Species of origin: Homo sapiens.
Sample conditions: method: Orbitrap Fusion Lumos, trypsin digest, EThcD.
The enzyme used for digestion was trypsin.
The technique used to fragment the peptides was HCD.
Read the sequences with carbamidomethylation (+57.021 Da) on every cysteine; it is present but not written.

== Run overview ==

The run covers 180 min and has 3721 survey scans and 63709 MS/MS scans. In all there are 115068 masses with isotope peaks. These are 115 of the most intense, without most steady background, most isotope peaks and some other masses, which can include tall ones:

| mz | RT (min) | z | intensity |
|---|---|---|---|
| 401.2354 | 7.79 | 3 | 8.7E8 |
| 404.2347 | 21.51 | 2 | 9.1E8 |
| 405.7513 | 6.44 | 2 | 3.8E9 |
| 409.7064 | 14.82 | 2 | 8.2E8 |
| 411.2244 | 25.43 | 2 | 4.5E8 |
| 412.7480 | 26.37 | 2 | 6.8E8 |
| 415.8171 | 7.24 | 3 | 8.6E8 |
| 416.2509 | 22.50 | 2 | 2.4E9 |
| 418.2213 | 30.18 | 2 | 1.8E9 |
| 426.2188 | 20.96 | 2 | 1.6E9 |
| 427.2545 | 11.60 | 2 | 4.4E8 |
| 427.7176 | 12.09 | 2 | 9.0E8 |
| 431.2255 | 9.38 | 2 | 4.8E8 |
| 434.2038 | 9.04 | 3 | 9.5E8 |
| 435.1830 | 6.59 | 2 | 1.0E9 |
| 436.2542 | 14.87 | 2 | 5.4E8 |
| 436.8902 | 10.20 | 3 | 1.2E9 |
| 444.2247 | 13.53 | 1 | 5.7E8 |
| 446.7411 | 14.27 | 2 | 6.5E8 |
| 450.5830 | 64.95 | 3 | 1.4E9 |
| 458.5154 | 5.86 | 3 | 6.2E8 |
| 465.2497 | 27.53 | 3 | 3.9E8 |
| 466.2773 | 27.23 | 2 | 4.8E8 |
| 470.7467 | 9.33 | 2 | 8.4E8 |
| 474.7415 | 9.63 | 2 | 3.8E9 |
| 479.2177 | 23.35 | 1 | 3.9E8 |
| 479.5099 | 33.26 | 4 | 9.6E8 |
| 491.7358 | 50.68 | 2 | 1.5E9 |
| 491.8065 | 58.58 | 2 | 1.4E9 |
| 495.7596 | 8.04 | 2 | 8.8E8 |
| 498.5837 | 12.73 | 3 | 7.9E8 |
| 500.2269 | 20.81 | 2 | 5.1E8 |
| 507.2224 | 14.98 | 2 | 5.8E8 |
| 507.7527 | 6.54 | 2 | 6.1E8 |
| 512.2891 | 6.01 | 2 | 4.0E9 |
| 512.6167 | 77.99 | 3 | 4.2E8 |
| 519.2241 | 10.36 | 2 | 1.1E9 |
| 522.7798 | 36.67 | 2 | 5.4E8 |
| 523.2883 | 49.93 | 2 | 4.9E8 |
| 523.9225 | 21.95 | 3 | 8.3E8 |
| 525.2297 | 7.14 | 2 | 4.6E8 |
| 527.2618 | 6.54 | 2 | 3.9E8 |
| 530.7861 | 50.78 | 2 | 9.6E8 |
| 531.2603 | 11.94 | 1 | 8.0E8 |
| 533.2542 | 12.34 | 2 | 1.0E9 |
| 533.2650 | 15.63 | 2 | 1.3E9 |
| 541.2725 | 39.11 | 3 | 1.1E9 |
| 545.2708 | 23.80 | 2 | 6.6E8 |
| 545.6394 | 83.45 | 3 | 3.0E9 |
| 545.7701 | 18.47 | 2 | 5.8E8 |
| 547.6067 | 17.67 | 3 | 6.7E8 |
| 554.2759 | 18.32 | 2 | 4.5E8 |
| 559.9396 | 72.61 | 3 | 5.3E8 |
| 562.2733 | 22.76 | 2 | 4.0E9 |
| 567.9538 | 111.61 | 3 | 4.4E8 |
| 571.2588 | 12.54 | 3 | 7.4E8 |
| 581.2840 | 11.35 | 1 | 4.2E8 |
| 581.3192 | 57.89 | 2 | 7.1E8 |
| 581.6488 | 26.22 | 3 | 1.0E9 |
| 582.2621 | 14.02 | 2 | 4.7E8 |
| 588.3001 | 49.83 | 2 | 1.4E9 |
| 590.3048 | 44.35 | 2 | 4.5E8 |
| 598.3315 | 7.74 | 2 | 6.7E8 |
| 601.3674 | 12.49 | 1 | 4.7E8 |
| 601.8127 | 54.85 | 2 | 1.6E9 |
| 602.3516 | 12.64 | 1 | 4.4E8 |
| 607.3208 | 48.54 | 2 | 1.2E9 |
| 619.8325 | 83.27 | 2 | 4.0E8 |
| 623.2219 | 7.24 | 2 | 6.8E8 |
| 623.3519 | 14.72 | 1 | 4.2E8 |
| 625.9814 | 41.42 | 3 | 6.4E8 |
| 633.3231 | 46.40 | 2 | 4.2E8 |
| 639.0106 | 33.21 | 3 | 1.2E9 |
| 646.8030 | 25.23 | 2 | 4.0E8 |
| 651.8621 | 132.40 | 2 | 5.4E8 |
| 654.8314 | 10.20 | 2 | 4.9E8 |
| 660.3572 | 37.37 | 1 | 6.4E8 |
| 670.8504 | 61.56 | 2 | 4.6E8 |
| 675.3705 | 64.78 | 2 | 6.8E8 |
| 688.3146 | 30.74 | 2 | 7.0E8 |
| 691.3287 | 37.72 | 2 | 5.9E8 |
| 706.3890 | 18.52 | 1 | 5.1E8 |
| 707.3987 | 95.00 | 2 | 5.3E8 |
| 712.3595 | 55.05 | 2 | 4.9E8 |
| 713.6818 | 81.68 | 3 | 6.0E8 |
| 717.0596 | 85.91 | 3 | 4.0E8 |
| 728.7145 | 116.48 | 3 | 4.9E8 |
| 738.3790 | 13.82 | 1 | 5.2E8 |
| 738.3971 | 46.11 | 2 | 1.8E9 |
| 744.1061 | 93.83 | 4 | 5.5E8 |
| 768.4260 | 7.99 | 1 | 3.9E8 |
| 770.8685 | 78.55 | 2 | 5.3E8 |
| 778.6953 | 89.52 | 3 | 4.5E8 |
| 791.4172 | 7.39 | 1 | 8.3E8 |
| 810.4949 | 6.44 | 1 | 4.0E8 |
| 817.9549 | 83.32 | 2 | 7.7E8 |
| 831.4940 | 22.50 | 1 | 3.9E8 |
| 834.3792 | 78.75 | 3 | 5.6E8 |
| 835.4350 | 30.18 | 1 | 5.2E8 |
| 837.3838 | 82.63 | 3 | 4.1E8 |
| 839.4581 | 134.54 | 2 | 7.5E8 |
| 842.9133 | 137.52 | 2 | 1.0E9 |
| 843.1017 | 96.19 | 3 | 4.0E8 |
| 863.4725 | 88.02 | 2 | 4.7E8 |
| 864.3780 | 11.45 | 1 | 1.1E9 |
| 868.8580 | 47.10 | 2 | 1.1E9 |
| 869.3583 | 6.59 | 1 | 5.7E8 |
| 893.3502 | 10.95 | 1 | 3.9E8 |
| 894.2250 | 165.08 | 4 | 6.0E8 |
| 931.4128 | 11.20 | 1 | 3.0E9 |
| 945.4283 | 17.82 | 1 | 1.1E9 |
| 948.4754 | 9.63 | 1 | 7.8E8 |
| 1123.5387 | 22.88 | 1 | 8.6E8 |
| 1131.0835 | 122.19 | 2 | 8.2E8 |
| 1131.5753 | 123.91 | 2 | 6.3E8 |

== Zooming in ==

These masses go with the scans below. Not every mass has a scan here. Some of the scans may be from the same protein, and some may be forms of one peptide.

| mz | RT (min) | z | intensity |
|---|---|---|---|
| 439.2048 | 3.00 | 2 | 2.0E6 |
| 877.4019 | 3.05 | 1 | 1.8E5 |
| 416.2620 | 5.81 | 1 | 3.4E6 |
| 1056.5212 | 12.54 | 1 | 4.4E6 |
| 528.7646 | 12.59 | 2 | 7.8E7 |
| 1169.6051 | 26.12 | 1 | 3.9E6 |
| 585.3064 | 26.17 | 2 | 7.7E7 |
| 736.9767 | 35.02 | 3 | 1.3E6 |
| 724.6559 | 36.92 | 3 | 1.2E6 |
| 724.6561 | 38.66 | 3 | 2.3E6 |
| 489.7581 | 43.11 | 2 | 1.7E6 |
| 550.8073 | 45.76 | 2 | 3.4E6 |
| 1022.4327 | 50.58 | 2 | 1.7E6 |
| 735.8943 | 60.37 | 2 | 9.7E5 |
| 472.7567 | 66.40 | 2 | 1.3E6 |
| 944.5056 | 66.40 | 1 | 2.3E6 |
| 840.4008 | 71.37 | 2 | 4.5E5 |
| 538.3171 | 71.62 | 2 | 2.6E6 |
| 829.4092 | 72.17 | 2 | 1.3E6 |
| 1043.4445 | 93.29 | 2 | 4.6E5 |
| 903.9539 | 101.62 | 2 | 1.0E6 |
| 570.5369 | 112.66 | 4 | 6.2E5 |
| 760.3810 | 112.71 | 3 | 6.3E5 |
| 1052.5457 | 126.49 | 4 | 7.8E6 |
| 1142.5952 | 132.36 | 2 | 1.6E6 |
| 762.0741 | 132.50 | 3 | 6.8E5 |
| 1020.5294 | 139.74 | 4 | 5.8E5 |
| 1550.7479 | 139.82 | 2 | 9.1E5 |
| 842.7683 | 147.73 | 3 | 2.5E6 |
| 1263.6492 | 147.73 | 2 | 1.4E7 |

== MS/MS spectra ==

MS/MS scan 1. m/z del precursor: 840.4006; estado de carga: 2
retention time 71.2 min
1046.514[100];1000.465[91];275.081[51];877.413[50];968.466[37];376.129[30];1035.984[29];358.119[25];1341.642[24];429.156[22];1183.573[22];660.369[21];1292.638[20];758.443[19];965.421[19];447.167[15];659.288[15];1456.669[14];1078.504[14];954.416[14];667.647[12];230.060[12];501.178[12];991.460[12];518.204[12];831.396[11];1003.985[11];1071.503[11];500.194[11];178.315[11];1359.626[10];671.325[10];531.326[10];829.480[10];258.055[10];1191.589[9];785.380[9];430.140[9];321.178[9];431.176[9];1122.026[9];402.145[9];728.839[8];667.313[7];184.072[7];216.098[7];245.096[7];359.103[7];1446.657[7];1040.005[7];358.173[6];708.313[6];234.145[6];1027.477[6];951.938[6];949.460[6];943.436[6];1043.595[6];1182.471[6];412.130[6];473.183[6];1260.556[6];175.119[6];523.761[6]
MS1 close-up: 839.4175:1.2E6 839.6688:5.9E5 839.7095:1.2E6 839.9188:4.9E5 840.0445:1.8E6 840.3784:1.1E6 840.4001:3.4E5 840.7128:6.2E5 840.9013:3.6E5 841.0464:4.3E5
Hits:
* GGCITLISSEGYVSSK plus a sodium ion in place of a proton (+21.982 Da), site not determined, 90%
Protein: Polymeric immunoglobulin receptor (PIGR, P01833)
Fragment annotation:
234.145: y2
275.081: b3
321.178: y3
831.396: p-H2O(2+)
965.421: y9
1078.504: y10
1191.589: y11
1260.556: b12
1292.638: y12
1359.626: b13
1446.657: b14

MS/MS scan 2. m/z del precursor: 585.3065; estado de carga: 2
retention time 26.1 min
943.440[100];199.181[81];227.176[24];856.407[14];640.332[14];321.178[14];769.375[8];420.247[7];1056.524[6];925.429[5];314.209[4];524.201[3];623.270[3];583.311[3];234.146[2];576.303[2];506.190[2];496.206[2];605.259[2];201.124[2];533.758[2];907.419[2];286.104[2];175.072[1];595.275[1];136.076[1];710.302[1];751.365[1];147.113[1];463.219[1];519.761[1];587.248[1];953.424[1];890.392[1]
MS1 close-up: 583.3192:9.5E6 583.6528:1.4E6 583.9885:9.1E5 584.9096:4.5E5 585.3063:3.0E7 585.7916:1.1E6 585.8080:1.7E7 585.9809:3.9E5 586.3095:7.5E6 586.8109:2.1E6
Hits:
* LISSEGYVSSK, 99%
Protein: Polymeric immunoglobulin receptor (PIGR, P01833)
Fragment annotation:
136.076: Imm-Y
147.113: y1
175.072: int SS
199.181: a2
201.124: int IS
227.176: b2
234.146: y2
314.209: b3
321.178: y3
420.247: y4
463.219: y9-H2O(2+)
519.761: y10-H2O(2+)
576.303: p-H2O(2+)
583.311: y5
640.332: y6
751.365: y7-H2O
769.375: y7
856.407: y8
925.429: y9-H2O
943.440: y9
1056.524: y10

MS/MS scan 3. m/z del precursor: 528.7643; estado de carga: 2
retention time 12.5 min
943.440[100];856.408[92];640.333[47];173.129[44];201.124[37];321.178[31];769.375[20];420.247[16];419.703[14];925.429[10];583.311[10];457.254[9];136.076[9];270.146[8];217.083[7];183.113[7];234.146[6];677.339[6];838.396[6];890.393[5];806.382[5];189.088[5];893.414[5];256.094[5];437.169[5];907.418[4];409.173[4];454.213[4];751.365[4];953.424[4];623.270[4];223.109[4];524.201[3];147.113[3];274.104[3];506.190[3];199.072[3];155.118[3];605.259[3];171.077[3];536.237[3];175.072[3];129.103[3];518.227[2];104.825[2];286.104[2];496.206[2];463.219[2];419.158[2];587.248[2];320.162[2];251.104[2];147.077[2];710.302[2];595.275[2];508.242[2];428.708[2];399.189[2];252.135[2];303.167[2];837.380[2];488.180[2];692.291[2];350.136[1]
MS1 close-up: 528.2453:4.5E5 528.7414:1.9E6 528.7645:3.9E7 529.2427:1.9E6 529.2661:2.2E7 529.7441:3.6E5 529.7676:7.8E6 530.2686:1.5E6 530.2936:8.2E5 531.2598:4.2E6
Relative to scan 2, this peptide measures about 113.08 Da lighter. Recurring here: that scan's y2, y3, y4, y5, y6, y7, y8 and y9. Shifted by that mass: scan 2's b3 to 201.124 (b2 here).
Hits:
* ISSEGYVSSK, 99%
Protein: Polymeric immunoglobulin receptor (PIGR, P01833)
Fragment annotation:
129.103: y1-H2O
136.076: Imm-Y
147.077: int SS-CO
147.113: y1
173.129: a2
175.072: int SS
183.113: b2-H2O
189.088: int SE-CO
199.072: int SE-H2O
201.124: b2
217.083: int SE
234.146: y2
256.094: int SEG-H2O
270.146: b3-H2O
274.104: int SEG
303.167: y3-H2O
320.162: int GYV
321.178: y3
350.136: int EGY
399.189: b4-H2O
419.703: y8-H2O(2+)
420.247: y4
428.708: y8(2+)
437.169: int SEGY
463.219: y9-H2O(2+)
583.311: y5
640.333: y6
751.365: y7-H2O
769.375: y7
838.396: y8-H2O
856.408: y8
925.429: y9-H2O
943.440: y9

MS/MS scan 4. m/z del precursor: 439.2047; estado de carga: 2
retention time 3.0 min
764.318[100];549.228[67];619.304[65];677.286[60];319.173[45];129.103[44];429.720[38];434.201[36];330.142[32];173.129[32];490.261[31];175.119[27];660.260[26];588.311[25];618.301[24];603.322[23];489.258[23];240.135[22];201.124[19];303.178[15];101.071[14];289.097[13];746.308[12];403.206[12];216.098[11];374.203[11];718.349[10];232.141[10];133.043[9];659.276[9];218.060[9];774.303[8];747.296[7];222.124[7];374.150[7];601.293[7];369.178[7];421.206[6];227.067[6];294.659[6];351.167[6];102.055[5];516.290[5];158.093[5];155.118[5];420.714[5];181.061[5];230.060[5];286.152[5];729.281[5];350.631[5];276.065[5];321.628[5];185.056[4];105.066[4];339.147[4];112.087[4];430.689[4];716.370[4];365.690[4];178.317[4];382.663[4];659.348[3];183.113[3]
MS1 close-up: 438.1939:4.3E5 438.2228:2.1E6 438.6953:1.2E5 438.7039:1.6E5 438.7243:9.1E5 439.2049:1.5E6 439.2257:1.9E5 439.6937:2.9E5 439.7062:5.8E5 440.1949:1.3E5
Hits:
* LSQDDSGR, 99%
Protein: Polymeric immunoglobulin receptor (PIGR, P01833)
Fragment annotation:
101.071: Imm-Q
112.087: Imm-R-NH3
158.093: y1-NH3
173.129: a2
175.119: y1
183.113: b2-H2O
201.124: b2
216.098: int SQ
232.141: y2
319.173: y3
330.142: y6-H2O(2+)
339.147: y6(2+)
374.150: y7-NH3(2+)
382.663: y7(2+)
430.689: p-NH3(2+)
434.201: y4
549.228: y5
659.276: y6-H2O
660.260: y6-NH3
677.286: y6
746.308: y7-H2O
747.296: y7-NH3
764.318: y7

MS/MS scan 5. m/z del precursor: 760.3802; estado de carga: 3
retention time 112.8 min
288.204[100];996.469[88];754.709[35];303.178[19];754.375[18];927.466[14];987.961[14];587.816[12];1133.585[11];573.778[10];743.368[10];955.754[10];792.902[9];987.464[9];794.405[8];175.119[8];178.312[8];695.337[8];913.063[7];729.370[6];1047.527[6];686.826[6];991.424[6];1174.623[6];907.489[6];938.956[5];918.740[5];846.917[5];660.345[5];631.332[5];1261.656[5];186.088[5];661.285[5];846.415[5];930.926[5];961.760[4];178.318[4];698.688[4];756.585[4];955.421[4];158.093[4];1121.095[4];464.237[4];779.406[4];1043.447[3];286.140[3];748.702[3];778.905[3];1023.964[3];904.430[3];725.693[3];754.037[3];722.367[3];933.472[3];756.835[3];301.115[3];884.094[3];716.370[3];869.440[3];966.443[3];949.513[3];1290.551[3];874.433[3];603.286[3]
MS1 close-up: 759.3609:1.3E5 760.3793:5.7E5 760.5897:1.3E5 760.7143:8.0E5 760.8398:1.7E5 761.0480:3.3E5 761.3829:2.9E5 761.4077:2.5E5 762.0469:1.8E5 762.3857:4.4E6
Hits:
* NADLQVLKPEPELVYEDLR, carrying a calcium ion in place of two protons (+37.947 Da) at an undetermined site, 90%
Protein: Polymeric immunoglobulin receptor (PIGR, P01833)
Fragment annotation:
158.093: a2
175.119: y1
186.088: b2
288.204: y2
301.115: b3
573.778: b10(2+)
660.345: y16(3+)
686.826: b12(2+)
695.337: y5
698.688: y17(3+)
722.367: y18(3+)
743.368: b13(2+)
754.375: p-H2O(3+)
754.709: p-NH3(3+)
792.902: b14(2+)
794.405: y6
869.440: y14(2+)
874.433: b15(2+)
907.489: y7
933.472: y15(2+)
938.956: b16(2+)
987.464: b17-H2O(2+)
987.961: b17-NH3(2+)
996.469: b17(2+)
1047.527: y17(2+)
1133.585: y9

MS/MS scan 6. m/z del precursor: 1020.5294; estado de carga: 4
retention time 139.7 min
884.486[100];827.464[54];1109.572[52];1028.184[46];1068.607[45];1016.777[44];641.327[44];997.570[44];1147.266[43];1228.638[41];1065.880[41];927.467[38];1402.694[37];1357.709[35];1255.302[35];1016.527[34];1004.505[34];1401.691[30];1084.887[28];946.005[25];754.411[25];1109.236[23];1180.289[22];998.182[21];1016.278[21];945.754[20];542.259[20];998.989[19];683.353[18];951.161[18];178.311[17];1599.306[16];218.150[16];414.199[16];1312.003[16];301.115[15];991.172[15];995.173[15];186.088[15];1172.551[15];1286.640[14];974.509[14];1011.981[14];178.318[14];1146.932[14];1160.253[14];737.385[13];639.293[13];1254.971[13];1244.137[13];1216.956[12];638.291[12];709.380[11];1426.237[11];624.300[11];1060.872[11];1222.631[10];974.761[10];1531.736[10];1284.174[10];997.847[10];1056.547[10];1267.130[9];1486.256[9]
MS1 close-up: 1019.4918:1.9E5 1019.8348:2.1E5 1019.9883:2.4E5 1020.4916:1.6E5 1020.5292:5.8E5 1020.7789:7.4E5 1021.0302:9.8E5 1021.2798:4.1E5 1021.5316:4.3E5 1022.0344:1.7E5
Hits:
* NADLQVLKPEPELVYEDLRGSVTFHCALGPEVANVAK, 99%
Protein: Polymeric immunoglobulin receptor (PIGR, P01833)
Fragment annotation:
186.088: b2
218.150: y2
301.115: b3
414.199: b4
542.259: b5
624.300: b6-NH3
641.327: b6
683.353: y13(2+)
709.380: y20(3+)
737.385: b7-NH3
754.411: b7
827.464: y8
884.486: y9
951.161: b25(3+)
991.172: y27(3+)
997.570: y10
1004.505: b26(3+)
1016.278: p-NH3(4+)
1016.527: p-NH3(4+) M+1
1016.777: p-NH3(4+) M+2
1028.184: b27(3+)
1065.880: b28(3+)
1068.607: y11
1084.887: b29(3+)
1109.236: y30(3+)
1109.572: y30(3+) M+1
1146.932: y31(3+)
1147.266: y31(3+) M+1
1160.253: b31(3+)
1216.956: b33(3+)
1222.631: y33(3+)
1228.638: y12
1254.971: b34(3+)
1255.302: b34(3+) M+1
1267.130: y23(2+)
1284.174: b23(2+)
1357.709: b24(2+)
1426.237: b25(2+)
1486.256: y27(2+)
1599.306: y29(2+)

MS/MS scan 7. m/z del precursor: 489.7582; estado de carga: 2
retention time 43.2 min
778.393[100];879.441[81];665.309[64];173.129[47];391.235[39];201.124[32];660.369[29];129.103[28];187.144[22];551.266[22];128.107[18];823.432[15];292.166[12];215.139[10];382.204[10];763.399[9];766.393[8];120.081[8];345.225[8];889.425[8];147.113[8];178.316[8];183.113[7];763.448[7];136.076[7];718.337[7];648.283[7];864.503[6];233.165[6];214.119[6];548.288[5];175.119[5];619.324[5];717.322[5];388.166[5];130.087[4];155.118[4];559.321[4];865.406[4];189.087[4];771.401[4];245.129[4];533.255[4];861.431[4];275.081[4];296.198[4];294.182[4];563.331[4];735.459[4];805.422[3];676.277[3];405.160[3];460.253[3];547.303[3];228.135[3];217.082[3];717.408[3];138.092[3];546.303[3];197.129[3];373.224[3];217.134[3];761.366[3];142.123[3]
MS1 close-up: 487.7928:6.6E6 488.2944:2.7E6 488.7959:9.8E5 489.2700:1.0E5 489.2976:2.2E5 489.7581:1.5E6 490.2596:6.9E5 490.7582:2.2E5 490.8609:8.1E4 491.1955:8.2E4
Hits:
* VTINCPFK, 99%
Protein: Polymeric immunoglobulin receptor (PIGR, P01833)
Fragment annotation:
120.081: Imm-F
129.103: y1-H2O
130.087: y1-NH3
147.113: y1
173.129: a2
183.113: b2-H2O
187.144: int TI-CO
197.129: int TI-H2O
201.124: b2
215.139: int TI
217.134: int PF-CO
228.135: int IN
245.129: int PF
275.081: int NC
294.182: y2
296.198: b3-H2O
373.224: y3-H2O
388.166: int INC
391.235: y3
405.160: int CPF
533.255: y4-H2O
551.266: y4
648.283: y5-NH3
665.309: y5
761.366: y6-NH3
778.393: y6
861.431: y7-H2O
879.441: y7

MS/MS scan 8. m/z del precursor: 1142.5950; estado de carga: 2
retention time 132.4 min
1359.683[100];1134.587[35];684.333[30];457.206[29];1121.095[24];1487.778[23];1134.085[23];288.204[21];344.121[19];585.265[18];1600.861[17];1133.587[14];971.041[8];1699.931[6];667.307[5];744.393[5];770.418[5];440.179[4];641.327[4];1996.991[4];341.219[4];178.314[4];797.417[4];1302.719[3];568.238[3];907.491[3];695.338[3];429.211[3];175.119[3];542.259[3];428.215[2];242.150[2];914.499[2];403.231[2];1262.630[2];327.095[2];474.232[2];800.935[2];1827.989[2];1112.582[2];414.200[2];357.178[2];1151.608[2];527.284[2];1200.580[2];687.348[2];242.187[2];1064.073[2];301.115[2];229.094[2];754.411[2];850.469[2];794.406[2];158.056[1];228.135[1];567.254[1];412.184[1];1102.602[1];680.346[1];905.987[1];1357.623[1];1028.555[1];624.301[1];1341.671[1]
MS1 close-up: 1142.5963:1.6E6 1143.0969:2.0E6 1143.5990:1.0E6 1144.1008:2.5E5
Relative to scan 5, this peptide measures about 5.06 Da heavier. Recurring here: that scan's y1, y2, y5, y6, y7 and y9.
Hits:
* (carb)-NADLQVLKPEPELVYEDLR, 80%
* something unlisted, 20%
Protein: Polymeric immunoglobulin receptor (PIGR, P01833), if the peptide is right
Fragment annotation:
158.056: b1
175.119: y1
228.135: int QV
229.094: b2
242.150: int LQ
242.187: int LK
288.204: y2
327.095: b3-NH3
341.219: int LQV
344.121: b3
357.178: int DLQ
403.231: y3
428.215: int ADLQ
429.211: a4
440.179: b4-NH3
457.206: b4
567.254: b5-H2O
568.238: b5-NH3
585.265: b5
667.307: b6-NH3
680.346: y11(2+)
684.333: b6
695.338: y5
744.393: y12(2+)
794.406: y6
797.417: b7
800.935: y13(2+)
850.469: y14(2+)
905.987: y15-NH3(2+)
907.491: y7
914.499: y15(2+)
971.041: y16(2+)
1028.555: y17(2+)
1064.073: y18(2+)
1133.587: y9
1134.085: p-NH3(2+)
1134.587: b10-NH3
1151.608: b10
1262.630: y10
1341.671: y11-H2O
1359.683: y11
1487.778: y12
1600.861: y13
1699.931: y14
1827.989: y15
1996.991: b17

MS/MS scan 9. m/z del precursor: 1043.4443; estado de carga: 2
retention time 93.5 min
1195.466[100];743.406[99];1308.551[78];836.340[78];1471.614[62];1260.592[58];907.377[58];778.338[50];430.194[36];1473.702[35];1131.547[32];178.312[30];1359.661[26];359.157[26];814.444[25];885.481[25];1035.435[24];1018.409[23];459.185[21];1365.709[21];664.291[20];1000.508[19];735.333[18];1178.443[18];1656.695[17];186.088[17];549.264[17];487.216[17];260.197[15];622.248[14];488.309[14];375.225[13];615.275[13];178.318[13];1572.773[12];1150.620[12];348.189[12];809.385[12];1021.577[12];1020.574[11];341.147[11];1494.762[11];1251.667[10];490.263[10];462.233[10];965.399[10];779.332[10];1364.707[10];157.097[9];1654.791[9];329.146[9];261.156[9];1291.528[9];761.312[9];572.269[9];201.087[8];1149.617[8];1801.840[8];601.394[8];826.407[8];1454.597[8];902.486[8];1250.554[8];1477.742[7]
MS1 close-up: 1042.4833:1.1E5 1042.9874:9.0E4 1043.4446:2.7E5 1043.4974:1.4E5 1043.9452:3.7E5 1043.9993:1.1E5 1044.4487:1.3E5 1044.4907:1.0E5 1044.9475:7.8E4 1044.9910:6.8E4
Hits:
* (carb)-LSDAGQYLCQAGDDSNSNK, 90%
Protein: Polymeric immunoglobulin receptor (PIGR, P01833)
Fragment annotation:
157.097: b1
186.088: int GQ
261.156: y2
341.147: b3-H2O
348.189: y3
359.157: b3
430.194: b4
462.233: y4
487.216: b5
549.264: y5
615.275: b6
664.291: y6
761.312: b7-NH3
778.338: b7
836.340: y8
907.377: y9
965.399: y18(2+)
1018.409: y10-NH3
1035.435: y10
1178.443: y11-NH3
1195.466: y11
1250.554: b11
1291.528: y12-NH3
1308.551: y12
1454.597: y13-NH3
1471.614: y13
1656.695: y15

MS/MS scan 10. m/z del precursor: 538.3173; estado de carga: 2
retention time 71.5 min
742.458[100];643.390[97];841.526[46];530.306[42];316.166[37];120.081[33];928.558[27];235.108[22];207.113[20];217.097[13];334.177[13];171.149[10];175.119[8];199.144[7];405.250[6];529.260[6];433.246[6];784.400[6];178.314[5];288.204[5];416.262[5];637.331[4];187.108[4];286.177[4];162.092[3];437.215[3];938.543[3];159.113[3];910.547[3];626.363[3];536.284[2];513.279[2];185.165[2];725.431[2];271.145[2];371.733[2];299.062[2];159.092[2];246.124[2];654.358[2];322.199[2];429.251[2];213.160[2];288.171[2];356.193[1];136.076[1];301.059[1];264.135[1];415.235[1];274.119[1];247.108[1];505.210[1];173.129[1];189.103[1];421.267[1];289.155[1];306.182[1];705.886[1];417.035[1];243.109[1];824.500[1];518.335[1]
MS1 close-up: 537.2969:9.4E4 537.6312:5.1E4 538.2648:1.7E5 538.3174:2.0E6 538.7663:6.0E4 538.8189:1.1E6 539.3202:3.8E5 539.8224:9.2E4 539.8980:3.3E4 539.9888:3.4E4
Hits:
* FSVVINQLR, 99%
Protein: Polymeric immunoglobulin receptor (PIGR, P01833)
Fragment annotation:
120.081: Imm-F
159.113: int SV-CO
171.149: int VV-CO
175.119: y1
185.165: int VI-CO
187.108: int SV
199.144: int VV
207.113: a2
213.160: int VI
217.097: b2-H2O
235.108: b2
243.109: int NQ
286.177: int SVV
288.204: y2
306.182: a3
316.166: b3-H2O
322.199: y5(2+)
334.177: b3
356.193: int INQ
371.733: y6(2+)
405.250: a4
415.235: b4-H2O
416.262: y3
421.267: y7(2+)
433.246: b4
513.279: y4-NH3
530.306: y4
626.363: y5-NH3
643.390: y5
725.431: y6-NH3
742.458: y6
824.500: y7-NH3
841.526: y7
910.547: y8-H2O
928.558: y8

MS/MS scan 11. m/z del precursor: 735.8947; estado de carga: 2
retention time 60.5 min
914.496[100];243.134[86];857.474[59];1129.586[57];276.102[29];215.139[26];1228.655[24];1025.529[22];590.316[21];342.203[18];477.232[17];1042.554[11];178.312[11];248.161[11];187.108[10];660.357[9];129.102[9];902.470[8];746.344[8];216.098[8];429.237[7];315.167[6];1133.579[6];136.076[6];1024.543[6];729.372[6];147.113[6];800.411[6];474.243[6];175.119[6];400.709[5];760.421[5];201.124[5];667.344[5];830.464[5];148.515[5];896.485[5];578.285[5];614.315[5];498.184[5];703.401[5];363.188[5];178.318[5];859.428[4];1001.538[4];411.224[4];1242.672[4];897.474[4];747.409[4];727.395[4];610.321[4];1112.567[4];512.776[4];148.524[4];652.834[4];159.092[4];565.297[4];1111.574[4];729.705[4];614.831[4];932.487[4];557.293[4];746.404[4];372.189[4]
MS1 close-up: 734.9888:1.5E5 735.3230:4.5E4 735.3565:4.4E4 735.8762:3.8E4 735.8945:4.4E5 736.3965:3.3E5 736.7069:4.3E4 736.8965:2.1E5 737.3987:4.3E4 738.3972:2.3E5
Hits:
* LEVSQGPGLLNDTK, 99%
Protein: Polymeric immunoglobulin receptor (PIGR, P01833)
Fragment annotation:
129.102: y1-H2O
147.113: y1
187.108: int VS
215.139: a2
216.098: int SQ
243.134: b2
248.161: y2
315.167: int VSQ
342.203: b3
363.188: y3
372.189: int VSQG
411.224: b4-H2O
429.237: b4
477.232: y4
512.776: y10-H2O(2+)
557.293: b5
565.297: y11(2+)
590.316: y5
610.321: int PGLLND
614.315: b6
614.831: y12(2+)
703.401: y6
760.421: y7
857.474: y8
896.485: y9-H2O
897.474: y9-NH3
914.496: y9
1024.543: y10-H2O
1025.529: y10-NH3
1042.554: y10
1111.574: y11-H2O
1112.567: y11-NH3
1129.586: y11
1228.655: y12

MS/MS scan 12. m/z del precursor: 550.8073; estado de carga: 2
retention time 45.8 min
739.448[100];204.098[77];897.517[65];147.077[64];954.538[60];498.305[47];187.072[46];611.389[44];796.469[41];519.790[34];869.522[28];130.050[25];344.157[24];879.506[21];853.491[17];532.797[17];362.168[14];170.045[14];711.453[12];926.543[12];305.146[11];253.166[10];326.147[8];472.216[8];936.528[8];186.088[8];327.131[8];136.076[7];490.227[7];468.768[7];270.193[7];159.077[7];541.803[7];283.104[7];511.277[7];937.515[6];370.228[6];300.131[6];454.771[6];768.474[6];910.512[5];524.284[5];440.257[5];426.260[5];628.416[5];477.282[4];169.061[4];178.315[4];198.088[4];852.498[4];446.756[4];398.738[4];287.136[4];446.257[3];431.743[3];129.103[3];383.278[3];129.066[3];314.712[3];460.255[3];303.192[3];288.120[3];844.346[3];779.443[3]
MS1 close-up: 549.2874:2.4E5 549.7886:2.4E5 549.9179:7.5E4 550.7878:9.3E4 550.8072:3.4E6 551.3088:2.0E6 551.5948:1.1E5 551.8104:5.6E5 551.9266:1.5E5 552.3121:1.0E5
Hits:
* IRLDIQGTGQ, 99%
Protein: Polymeric immunoglobulin receptor (PIGR, P01833)
Fragment annotation:
129.066: y1-H2O
130.050: y1-NH3
147.077: y1
159.077: int GT
186.088: y2-H2O
187.072: y2-NH3
204.098: y2
253.166: b2-NH3
270.193: b2
287.136: y3-H2O
288.120: y3-NH3
305.146: y3
344.157: y4-H2O
362.168: y4
370.228: b6(2+)
383.278: b3
398.738: b7(2+)
440.257: b8-H2O(2+)
468.768: b9-H2O(2+)
472.216: y5-H2O
490.227: y5
498.305: b4
541.803: p-H2O(2+)
611.389: b5
711.453: a6
739.448: b6
768.474: a7
779.443: b7-NH3
796.469: b7
869.522: a8
879.506: b8-H2O
897.517: b8
926.543: a9
936.528: b9-H2O
937.515: b9-NH3
954.538: b9

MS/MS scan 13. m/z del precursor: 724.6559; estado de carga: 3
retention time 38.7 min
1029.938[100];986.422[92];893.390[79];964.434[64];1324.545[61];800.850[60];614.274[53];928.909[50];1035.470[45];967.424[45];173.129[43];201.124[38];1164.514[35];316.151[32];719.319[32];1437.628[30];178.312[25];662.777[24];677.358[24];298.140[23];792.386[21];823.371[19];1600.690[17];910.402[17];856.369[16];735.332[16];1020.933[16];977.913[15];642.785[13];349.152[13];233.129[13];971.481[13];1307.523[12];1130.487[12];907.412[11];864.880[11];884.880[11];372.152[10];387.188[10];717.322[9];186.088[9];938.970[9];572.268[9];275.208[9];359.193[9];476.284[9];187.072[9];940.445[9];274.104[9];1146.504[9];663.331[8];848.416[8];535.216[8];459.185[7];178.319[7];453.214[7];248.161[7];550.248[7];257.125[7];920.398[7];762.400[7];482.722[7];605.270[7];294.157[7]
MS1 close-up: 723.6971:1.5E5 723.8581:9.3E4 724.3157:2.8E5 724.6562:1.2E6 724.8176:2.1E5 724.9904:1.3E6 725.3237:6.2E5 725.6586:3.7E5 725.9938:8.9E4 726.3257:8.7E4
Hits:
* LSDAGQYLCQ(deam)AGDDSNSNKK, 99%
Protein: Polymeric immunoglobulin receptor (PIGR, P01833)
Fragment annotation:
173.129: a2
186.088: int GQ
187.072: int DA
201.124: b2
257.125: int AGQ
274.104: int SDA
275.208: y2
298.140: b3-H2O
316.151: b3
349.152: int GQY
359.193: a4
372.152: int DAGQ
387.188: b4
476.284: y4
482.722: y9(2+)
572.268: b6
662.777: y12(2+)
677.358: y6
717.322: b7-H2O
719.319: y13(2+)
735.332: b7
792.386: y7
800.850: y14(2+)
848.416: b8
856.369: y15-NH3(2+)
864.880: y15(2+)
884.880: y16-NH3(2+)
893.390: y16(2+)
907.412: y8
920.398: y17-NH3(2+)
928.909: y17(2+)
964.434: y9
977.913: y18-NH3(2+)
986.422: y18(2+)
1020.933: y19-H2O(2+)
1029.938: y19(2+)
1035.470: y10
1146.504: y11-H2O
1164.514: y11
1307.523: y12-NH3
1324.545: y12
1437.628: y13
1600.690: y14

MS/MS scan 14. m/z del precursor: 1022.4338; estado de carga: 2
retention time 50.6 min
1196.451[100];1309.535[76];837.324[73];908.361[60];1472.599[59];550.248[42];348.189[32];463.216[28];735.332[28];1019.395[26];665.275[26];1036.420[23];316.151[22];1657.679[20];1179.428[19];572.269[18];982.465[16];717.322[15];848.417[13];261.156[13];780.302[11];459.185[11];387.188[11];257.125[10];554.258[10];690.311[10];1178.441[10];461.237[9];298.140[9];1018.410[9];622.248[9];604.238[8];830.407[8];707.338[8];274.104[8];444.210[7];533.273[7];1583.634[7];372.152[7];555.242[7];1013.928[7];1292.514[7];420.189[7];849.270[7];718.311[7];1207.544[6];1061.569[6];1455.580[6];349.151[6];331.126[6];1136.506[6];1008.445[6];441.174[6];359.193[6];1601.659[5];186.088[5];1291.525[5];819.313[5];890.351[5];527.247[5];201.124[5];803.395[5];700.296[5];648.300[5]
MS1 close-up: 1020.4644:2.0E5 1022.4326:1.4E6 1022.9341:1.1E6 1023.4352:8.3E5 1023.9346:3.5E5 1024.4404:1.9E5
Compared with scan 13, this peptide measures about 128.09 Da lighter. The peaks in common include scan 13's b2, b3, b4, b6, b7 and b8. Shifted by that mass: that scan's y4 to 348.189 (y3 here), y11 to 1036.420 (y10 here), y12 to 1196.451 (y11 here), y13 to 1309.535 (y12 here), y14 to 1472.599 (y13 here).
Hits:
* LSDAGQYLCQAGDDSN(deam)SNK, 99%
Protein: Polymeric immunoglobulin receptor (PIGR, P01833)
Fragment annotation:
186.088: int GQ
201.124: b2
257.125: int AGQ
261.156: y2
274.104: int SDA
298.140: b3-H2O
316.151: b3
331.126: int SDAG
348.189: y3
349.151: int GQY
359.193: a4
372.152: int DAGQ
387.188: b4
420.189: int AGQY
444.210: b5
463.216: y4
550.248: y5
554.258: b6-H2O
555.242: b6-NH3
572.269: b6
665.275: y6
707.338: a7
717.322: b7-H2O
718.311: b7-NH3
735.332: b7
780.302: y7
819.313: y8-H2O
830.407: b8-H2O
837.324: y8
848.417: b8
890.351: y9-H2O
908.361: y9
1008.445: b9
1013.928: p-NH3(2+)
1018.410: y10-H2O
1019.395: y10-NH3
1036.420: y10
1136.506: b10
1178.441: y11-H2O
1179.428: y11-NH3
1196.451: y11
1207.544: b11
1291.525: y12-H2O
1292.514: y12-NH3
1309.535: y12
1455.580: y13-NH3
1472.599: y13
1583.634: y14-NH3
1657.679: y15

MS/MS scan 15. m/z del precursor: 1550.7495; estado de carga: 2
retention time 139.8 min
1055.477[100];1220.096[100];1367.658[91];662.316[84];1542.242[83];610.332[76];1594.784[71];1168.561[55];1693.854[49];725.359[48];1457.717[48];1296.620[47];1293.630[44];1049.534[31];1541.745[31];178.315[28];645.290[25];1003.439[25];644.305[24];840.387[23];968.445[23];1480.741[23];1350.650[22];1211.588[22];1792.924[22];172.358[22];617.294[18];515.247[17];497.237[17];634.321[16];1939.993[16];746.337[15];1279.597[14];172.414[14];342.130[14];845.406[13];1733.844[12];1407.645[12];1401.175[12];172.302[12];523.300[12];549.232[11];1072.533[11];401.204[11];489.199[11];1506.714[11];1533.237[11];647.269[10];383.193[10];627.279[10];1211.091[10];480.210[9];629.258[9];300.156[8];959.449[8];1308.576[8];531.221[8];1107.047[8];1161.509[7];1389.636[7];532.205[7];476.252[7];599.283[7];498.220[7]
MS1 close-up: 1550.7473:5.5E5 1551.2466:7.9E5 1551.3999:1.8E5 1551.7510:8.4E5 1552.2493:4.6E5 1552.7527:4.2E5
Hits:
* AN(deam)LTNFPENGTFVVNIAQLSQDDSGRYK isolated at M+1, 80%
* ANLTN(deam)FPENGTFVVNIAQLSQDDSGRYK isolated at M+1, 10%
Protein: Polymeric immunoglobulin receptor (PIGR, P01833)
Fragment annotation, assuming the first:
300.156: b3
383.193: b4-H2O
401.204: b4
476.252: int LTNF
497.237: b5-H2O
498.220: b5-NH3
515.247: b5
523.300: y4
610.332: y5
634.321: a6
644.305: b6-H2O
645.290: b6-NH3
662.316: b6
725.359: y6
840.387: y7
968.445: y8
1049.534: y19(2+)
1055.477: y9
1168.561: y10
1211.091: y22-NH3(2+)
1211.588: y22-NH3(2+) M+1
1279.597: y11-NH3
1296.620: y11
1367.658: y12
1389.636: b13-NH3
1480.741: y13
1541.745: p-NH3(2+)
1542.242: p-NH3(2+) M+1
1594.784: y14
1693.854: y15
1792.924: y16
1939.993: y17

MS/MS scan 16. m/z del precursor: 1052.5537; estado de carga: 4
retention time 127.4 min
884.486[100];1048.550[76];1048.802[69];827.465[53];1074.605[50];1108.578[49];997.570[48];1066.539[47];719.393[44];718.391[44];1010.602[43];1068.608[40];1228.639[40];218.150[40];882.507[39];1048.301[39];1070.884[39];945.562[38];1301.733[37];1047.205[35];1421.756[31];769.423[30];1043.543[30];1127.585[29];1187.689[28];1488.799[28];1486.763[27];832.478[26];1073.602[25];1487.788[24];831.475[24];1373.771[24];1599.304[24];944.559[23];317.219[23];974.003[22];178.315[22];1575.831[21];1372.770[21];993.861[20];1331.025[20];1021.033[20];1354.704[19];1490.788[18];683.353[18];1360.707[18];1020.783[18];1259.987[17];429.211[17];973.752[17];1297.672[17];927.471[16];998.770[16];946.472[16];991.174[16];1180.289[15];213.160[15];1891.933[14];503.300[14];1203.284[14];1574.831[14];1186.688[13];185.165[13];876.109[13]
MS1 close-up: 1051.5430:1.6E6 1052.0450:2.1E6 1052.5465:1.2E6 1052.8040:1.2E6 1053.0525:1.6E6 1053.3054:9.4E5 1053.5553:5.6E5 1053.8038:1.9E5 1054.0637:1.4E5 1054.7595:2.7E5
Against scan 6, the neutral mass is about 128.10 Da heavier. The peaks in common include scan 6's y8, y9, y10, y11, y12, y13(2+), y27(3+) and y29(2+). Shifted by that mass, divided by the ion's charge: scan 6's b3 to 429.211 (b4 here), b6 to 769.423 (b7 here), b7 to 882.507 (b8 here), b24(2+) to 1421.756 (b25(2+) here), b25(3+) to 993.861 (b26(3+) here).
Hits:
* KNADLQVLKPEPELVYEDLRGSVTFHCALGPEVANVAK, 90%
Protein: Polymeric immunoglobulin receptor (PIGR, P01833)
Fragment annotation:
185.165: int VL-CO
213.160: int VL
218.150: y2
317.219: y3
429.211: b4
683.353: y13(2+)
769.423: b7
827.465: y8
882.507: b8
884.486: y9
991.174: y27(3+)
993.861: b26(3+)
997.570: y10
1010.602: b9
1047.205: b27(3+)
1048.301: p-NH3(4+)
1048.550: p-NH3(4+) M+1
1048.802: p-NH3(4+) M+2
1066.539: y29(3+)
1068.608: y11
1070.884: b28(3+)
1108.578: b29(3+)
1127.585: b30(3+)
1228.639: y12
1421.756: b25(2+)
1599.304: y29(2+)

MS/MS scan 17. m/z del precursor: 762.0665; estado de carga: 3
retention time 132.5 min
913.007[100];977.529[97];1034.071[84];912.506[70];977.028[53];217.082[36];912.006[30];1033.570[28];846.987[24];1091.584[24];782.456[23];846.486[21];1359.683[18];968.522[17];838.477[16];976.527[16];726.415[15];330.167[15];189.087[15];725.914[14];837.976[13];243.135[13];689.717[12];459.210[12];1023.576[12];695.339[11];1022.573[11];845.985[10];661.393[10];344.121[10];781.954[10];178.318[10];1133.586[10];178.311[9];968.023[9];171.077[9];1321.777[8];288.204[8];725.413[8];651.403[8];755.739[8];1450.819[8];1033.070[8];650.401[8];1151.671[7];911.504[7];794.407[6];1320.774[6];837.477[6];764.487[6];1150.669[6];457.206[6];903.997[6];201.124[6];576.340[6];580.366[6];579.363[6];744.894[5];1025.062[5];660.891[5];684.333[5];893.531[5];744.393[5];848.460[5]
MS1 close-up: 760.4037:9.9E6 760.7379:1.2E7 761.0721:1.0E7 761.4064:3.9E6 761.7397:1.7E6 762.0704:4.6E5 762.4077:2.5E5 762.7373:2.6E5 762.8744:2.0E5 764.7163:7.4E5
Hits:
* (carb)-NADLQVLKPEPELVYEDLR, 30%
* something unlisted, 70%
Protein: Polymeric immunoglobulin receptor (PIGR, P01833), if the peptide is right
Fragment annotation:
288.204: y2
344.121: b3
457.206: b4
684.333: b6
695.339: y5
744.393: y12(2+)
744.894: y12(2+) M+1
794.407: y6
1022.573: b9
1023.576: b9 M+1
1133.586: y9
1359.683: y11

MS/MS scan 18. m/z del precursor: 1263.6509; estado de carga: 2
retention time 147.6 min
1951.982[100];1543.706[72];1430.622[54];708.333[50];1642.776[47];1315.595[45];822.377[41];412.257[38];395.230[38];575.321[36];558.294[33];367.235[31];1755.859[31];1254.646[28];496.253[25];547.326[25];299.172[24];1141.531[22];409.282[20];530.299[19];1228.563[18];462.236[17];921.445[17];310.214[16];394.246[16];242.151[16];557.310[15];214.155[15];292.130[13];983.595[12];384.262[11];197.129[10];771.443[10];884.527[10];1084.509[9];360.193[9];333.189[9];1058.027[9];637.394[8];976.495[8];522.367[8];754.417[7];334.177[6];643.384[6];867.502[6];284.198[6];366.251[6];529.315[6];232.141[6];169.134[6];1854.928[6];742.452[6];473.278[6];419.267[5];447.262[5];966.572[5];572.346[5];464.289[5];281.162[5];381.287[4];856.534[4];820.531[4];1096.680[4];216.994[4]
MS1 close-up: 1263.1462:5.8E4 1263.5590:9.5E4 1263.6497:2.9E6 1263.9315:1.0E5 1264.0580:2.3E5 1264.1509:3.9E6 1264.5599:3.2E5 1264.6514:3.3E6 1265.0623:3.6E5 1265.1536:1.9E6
Hits:
* QIGLYPVLVIDSSGYVNPN(deam)YTGR, 98%
Protein: Polymeric immunoglobulin receptor (PIGR, P01833)
Fragment annotation:
169.134: int PV-CO
197.129: int PV
214.155: a2
232.141: y2
242.151: b2
281.162: b3-H2O
284.198: int IGL
299.172: b3
310.214: int PVL
333.189: y3
334.177: int GLY
360.193: int YPV
384.262: a4
394.246: b4-H2O
395.230: b4-NH3
409.282: int PVLV
412.257: b4
447.262: int IGLY
473.278: int LYPV
496.253: y4
522.367: int PVLVI
547.326: a5
557.310: b5-H2O
558.294: b5-NH3
575.321: b5
637.394: int PVLVID
708.333: y6
754.417: b7-NH3
771.443: b7
822.377: y7
856.534: a8
867.502: b8-NH3
884.527: b8
921.445: y8
966.572: b9-NH3
976.495: y18(2+)
983.595: b9
1058.027: y19(2+)
1084.509: y9
1096.680: b10
1141.531: y10
1228.563: y11
1254.646: p-H2O(2+)
1315.595: y12
1430.622: y13
1543.706: y14
1642.776: y15
1755.859: y16
1854.928: y17
1951.982: y18

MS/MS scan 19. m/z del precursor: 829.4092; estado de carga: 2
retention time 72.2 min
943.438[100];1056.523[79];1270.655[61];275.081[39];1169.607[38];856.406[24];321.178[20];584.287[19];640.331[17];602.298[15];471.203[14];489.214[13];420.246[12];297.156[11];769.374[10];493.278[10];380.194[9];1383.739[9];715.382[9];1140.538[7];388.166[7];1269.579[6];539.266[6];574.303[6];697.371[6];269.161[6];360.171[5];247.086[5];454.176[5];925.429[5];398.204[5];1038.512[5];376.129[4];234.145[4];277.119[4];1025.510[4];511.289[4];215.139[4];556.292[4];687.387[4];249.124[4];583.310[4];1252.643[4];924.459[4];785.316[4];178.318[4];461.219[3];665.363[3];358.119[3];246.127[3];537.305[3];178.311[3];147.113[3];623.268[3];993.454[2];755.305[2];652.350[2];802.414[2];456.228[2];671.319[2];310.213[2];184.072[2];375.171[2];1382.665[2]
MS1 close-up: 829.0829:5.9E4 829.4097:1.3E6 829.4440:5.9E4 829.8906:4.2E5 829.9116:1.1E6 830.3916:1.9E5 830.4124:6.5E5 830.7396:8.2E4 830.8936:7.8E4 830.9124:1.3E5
Compared with scan 1, this peptide measures about 21.98 Da lighter. The peaks in common include scan 1's b3, y2 and y3. Shifted by that mass: that scan's y9 to 943.438, y10 to 1056.523, y11 to 1169.607, y12 to 1270.655.
Hits:
* GGCITLISSEGYVSSK, 99%
Protein: Polymeric immunoglobulin receptor (PIGR, P01833)
Fragment annotation:
147.113: y1
215.139: int IT
234.145: y2
247.086: a3
275.081: b3
321.178: y3
360.171: a4
375.171: int CIT
388.166: b4
420.246: y4
461.219: a5
471.203: b5-H2O
489.214: b5
574.303: a6
583.310: y5
584.287: b6-H2O
602.298: b6
640.331: y6
687.387: a7
697.371: b7-H2O
715.382: b7
769.374: y7
802.414: b8
856.406: y8
925.429: y9-H2O
943.438: y9
1038.512: y10-H2O
1056.523: y10
1169.607: y11
1252.643: y12-H2O
1270.655: y12
1383.739: y13
Likely interfering peptide: EFLEDTCVQYVQK/2 at m/z 829.89, with b2 277.119, y4 537.305, y5 665.363, y7 924.459, y8 1025.510, y9 1140.538, y10 1269.579, y11 1382.665

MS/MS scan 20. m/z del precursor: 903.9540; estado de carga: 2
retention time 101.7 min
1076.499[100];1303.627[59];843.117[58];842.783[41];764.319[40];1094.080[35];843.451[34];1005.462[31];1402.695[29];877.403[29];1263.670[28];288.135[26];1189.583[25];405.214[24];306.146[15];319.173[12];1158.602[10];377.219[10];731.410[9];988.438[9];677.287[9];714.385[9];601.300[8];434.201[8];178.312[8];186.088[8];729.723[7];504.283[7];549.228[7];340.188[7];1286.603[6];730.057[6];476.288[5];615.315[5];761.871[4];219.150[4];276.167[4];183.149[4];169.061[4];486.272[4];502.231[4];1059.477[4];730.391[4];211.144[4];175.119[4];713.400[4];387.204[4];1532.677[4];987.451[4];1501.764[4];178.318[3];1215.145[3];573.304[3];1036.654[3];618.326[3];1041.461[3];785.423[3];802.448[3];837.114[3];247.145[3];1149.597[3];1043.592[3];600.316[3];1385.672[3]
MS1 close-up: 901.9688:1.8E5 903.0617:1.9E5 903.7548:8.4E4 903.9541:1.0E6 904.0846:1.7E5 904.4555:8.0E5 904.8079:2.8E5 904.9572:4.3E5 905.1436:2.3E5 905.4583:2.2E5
Against scan 4, the neutral mass is about 929.50 Da heavier. Recurring here: that scan's y1, y3, y4, y5, y6 and y7.
Hits:
* GTFVVNIAQLSQDDSGR, 99%
Protein: Polymeric immunoglobulin receptor (PIGR, P01833)
Fragment annotation:
175.119: y1
219.150: int FV-CO
247.145: int FV
288.135: b3-H2O
306.146: b3
319.173: y3
377.219: a4
387.204: b4-H2O
405.214: b4
434.201: y4
476.288: a5
486.272: b5-H2O
504.283: b5
549.228: y5
600.316: b6-H2O
601.300: b6-NH3
618.326: b6
677.287: y6
713.400: b7-H2O
714.385: b7-NH3
731.410: b7
764.319: y7
785.423: b8-NH3
802.448: b8
877.403: y8
987.451: y9-H2O
988.438: y9-NH3
1005.462: y9
1043.592: b10
1059.477: y10-NH3
1076.499: y10
1189.583: y11
1286.603: y12-NH3
1303.627: y12
1385.672: y13-NH3
1402.695: y13
1501.764: y14

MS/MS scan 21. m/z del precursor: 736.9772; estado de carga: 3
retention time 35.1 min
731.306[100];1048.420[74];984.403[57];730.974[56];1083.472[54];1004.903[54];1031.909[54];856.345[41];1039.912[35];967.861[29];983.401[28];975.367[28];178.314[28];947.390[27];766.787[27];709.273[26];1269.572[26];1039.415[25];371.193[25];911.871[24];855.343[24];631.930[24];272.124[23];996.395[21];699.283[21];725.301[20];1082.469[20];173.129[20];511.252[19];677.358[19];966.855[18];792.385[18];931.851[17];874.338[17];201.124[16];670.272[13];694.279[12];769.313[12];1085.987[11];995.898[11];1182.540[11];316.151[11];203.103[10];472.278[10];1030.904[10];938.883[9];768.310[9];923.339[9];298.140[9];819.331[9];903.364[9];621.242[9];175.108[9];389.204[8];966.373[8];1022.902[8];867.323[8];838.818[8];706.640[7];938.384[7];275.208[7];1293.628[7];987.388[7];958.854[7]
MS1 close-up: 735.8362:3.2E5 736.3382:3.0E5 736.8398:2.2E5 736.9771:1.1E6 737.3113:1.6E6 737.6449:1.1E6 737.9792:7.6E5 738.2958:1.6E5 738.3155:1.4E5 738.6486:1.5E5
Hits:
* LSDAGQYLCQAGDDSNSNKK + a calcium ion in place of two protons (+37.947 Da) (site open), 40%
* something unlisted, 60%
Protein: Polymeric immunoglobulin receptor (PIGR, P01833), if the peptide is right
Fragment annotation:
173.129: a2
201.124: b2
275.208: y2
298.140: b3-H2O
316.151: b3
631.930: y17(3+)
670.272: y18(3+)
677.358: y6
699.283: y19(3+)
730.974: p-H2O(3+)
731.306: p-NH3(3+)
792.385: y7
819.331: y14(2+)
903.364: y16-NH3(2+)
911.871: y16(2+)
938.384: y17-H2O(2+)
938.883: y17-NH3(2+)
947.390: y17(2+)
995.898: y18-H2O(2+)
996.395: y18-NH3(2+)
1004.903: y18(2+)
1022.902: b19-H2O(2+)
1031.909: b19(2+)
1039.415: y19-H2O(2+)
1039.912: y19-NH3(2+)
1048.420: y19(2+)

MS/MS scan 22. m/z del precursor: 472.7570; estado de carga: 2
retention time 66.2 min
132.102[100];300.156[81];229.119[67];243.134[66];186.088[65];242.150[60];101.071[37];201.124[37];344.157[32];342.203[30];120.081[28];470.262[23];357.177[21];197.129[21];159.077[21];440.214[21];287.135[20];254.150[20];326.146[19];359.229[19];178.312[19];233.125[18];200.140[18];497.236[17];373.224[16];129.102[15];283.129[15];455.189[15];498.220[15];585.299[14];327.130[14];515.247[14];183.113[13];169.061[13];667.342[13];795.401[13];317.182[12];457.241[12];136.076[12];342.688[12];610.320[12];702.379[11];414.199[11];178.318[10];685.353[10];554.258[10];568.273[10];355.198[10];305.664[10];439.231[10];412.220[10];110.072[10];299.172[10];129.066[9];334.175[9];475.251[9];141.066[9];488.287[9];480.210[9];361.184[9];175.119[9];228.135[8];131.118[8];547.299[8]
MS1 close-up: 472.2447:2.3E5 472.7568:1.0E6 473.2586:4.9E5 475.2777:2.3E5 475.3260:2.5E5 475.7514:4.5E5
Hits:
* LDIQGTGQL, 99%
Protein: Polymeric immunoglobulin receptor (PIGR, P01833)
Fragment annotation:
101.071: Imm-Q
132.102: y1
201.124: a2
229.119: b2
242.150: y2-H2O
243.134: y2-NH3
287.135: int QGT
299.172: y3-H2O
300.156: y3-NH3
317.182: y3
342.203: b3
344.157: int QGTG
357.177: int DIQ
414.199: int DIQG
457.241: y5-H2O
470.262: b4
475.251: y5
585.299: y6-H2O
610.320: b6-H2O
667.342: b7-H2O
685.353: b7
795.401: b8-H2O

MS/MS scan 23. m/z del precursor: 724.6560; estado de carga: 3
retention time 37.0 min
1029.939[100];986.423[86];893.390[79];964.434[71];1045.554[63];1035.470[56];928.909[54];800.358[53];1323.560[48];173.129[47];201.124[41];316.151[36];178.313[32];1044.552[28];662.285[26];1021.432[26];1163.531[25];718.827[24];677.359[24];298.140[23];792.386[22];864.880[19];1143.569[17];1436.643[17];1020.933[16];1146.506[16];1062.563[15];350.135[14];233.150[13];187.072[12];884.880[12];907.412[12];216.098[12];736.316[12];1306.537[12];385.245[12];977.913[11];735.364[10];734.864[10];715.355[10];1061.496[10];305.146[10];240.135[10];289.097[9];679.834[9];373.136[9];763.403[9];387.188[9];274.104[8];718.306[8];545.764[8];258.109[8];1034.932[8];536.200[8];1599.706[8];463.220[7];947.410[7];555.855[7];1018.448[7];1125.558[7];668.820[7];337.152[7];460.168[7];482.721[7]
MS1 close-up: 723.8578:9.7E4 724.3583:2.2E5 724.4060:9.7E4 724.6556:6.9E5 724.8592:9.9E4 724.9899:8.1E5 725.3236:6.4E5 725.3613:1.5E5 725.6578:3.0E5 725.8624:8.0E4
The same precursor as scan 13, but 2 min earlier. A modification may sit on another residue here, which would move the fragments between the two sites. Shared peaks include that scan's y9, y9(2+), y10, y15(2+), y16(2+), y17(2+), y18(2+) and y19(2+).
Hits:
* LSDAGQ(deam)YLCQAGDDSNSNKK, 99%
Protein: Polymeric immunoglobulin receptor (PIGR, P01833)
Fragment annotation:
173.129: a2
187.072: int DA
201.124: b2
258.109: int AGQ(deam)
274.104: int SDA
289.097: int CQ
298.140: b3-H2O
316.151: b3
350.135: int GQ(deam)Y
373.136: int DAGQ(deam)
387.188: b4
463.220: int GQ(deam)YL
482.721: y9(2+)
662.285: y12(2+)
677.359: y6
718.306: b7-H2O
718.827: y13(2+)
736.316: b7
792.386: y7
800.358: y14(2+)
864.880: y15(2+)
884.880: y16-NH3(2+)
893.390: y16(2+)
907.412: y8
928.909: y17(2+)
947.410: y9-NH3
964.434: y9
977.913: y18-NH3(2+)
986.423: y18(2+)
1018.448: y10-NH3
1020.933: y19-H2O(2+)
1021.432: y19-NH3(2+)
1029.939: y19(2+)
1035.470: y10
1146.506: y11-NH3
1163.531: y11
1306.537: y12-NH3
1323.560: y12
1436.643: y13
1599.706: y14

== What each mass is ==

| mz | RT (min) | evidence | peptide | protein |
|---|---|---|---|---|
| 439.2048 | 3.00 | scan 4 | LSQDDSGR | PIGR |
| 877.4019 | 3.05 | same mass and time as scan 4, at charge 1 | LSQDDSGR | PIGR |
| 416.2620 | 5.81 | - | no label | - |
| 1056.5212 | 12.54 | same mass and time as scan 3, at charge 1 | ISSEGYVSSK | PIGR |
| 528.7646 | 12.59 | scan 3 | ISSEGYVSSK | PIGR |
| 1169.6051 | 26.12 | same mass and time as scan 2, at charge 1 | LISSEGYVSSK | PIGR |
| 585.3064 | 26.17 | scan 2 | LISSEGYVSSK | PIGR |
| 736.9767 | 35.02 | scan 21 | LSDAGQYLCQAGDDSNSNKK, carrying a calcium ion in place of two protons (+37.947 Da) at an undetermined site (only a guess) | PIGR, if the peptide is right |
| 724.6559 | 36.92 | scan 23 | LSDAGQ(deam)YLCQAGDDSNSNKK | PIGR |
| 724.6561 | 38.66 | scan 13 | LSDAGQYLCQ(deam)AGDDSNSNKK | PIGR |
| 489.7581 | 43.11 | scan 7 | VTINCPFK | PIGR |
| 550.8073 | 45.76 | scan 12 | IRLDIQGTGQ | PIGR |
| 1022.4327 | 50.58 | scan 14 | LSDAGQYLCQAGDDSN(deam)SNK | PIGR |
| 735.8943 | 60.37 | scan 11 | LEVSQGPGLLNDTK | PIGR |
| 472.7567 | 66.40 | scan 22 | LDIQGTGQL | PIGR |
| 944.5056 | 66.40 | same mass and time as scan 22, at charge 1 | LDIQGTGQL | PIGR |
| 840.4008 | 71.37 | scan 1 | GGCITLISSEGYVSSK, carrying a sodium ion in place of a proton (+21.982 Da) at an undetermined site | PIGR |
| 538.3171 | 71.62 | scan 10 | FSVVINQLR | PIGR |
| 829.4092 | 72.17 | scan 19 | GGCITLISSEGYVSSK | PIGR |
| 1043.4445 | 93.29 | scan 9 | (carb)-LSDAGQYLCQAGDDSNSNK | PIGR |
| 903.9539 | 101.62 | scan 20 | GTFVVNIAQLSQDDSGR | PIGR |
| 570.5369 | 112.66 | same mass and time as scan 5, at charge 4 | NADLQVLKPEPELVYEDLR and a calcium ion in place of two protons (+37.947 Da), position not fixed by the fragments | PIGR |
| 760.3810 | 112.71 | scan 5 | NADLQVLKPEPELVYEDLR and a calcium ion in place of two protons (+37.947 Da), position not fixed by the fragments | PIGR |
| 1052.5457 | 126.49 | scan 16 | KNADLQVLKPEPELVYEDLRGSVTFHCALGPEVANVAK | PIGR |
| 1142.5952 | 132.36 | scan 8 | (carb)-NADLQVLKPEPELVYEDLR (uncertain) | PIGR, if the peptide is right |
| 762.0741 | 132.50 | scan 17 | (carb)-NADLQVLKPEPELVYEDLR (only a guess) | PIGR, if the peptide is right |
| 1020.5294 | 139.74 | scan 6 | NADLQVLKPEPELVYEDLRGSVTFHCALGPEVANVAK | PIGR |
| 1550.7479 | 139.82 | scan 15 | AN(deam)LTNFPENGTFVVNIAQLSQDDSGRYK isolated at M+1 (uncertain) | PIGR |
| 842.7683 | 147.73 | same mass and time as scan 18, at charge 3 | QIGLYPVLVIDSSGYVNPN(deam)YTGR | PIGR |
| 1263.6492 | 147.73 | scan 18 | QIGLYPVLVIDSSGYVNPN(deam)YTGR | PIGR |

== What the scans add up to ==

- Scans 1, 2, 3, 4, 5, 6, 7, 9, 10, 11, 12, 13, 14, 15, 16, 18, 19, 20, 22 and 23: 17 peptides of Polymeric immunoglobulin receptor (PIGR, P01833). These scans cover residues 62-77, 82-109, 125-138, 148-155, 168-201 and 203-268 of its 764 residues. Scans 8, 17 and 21 may belong here too.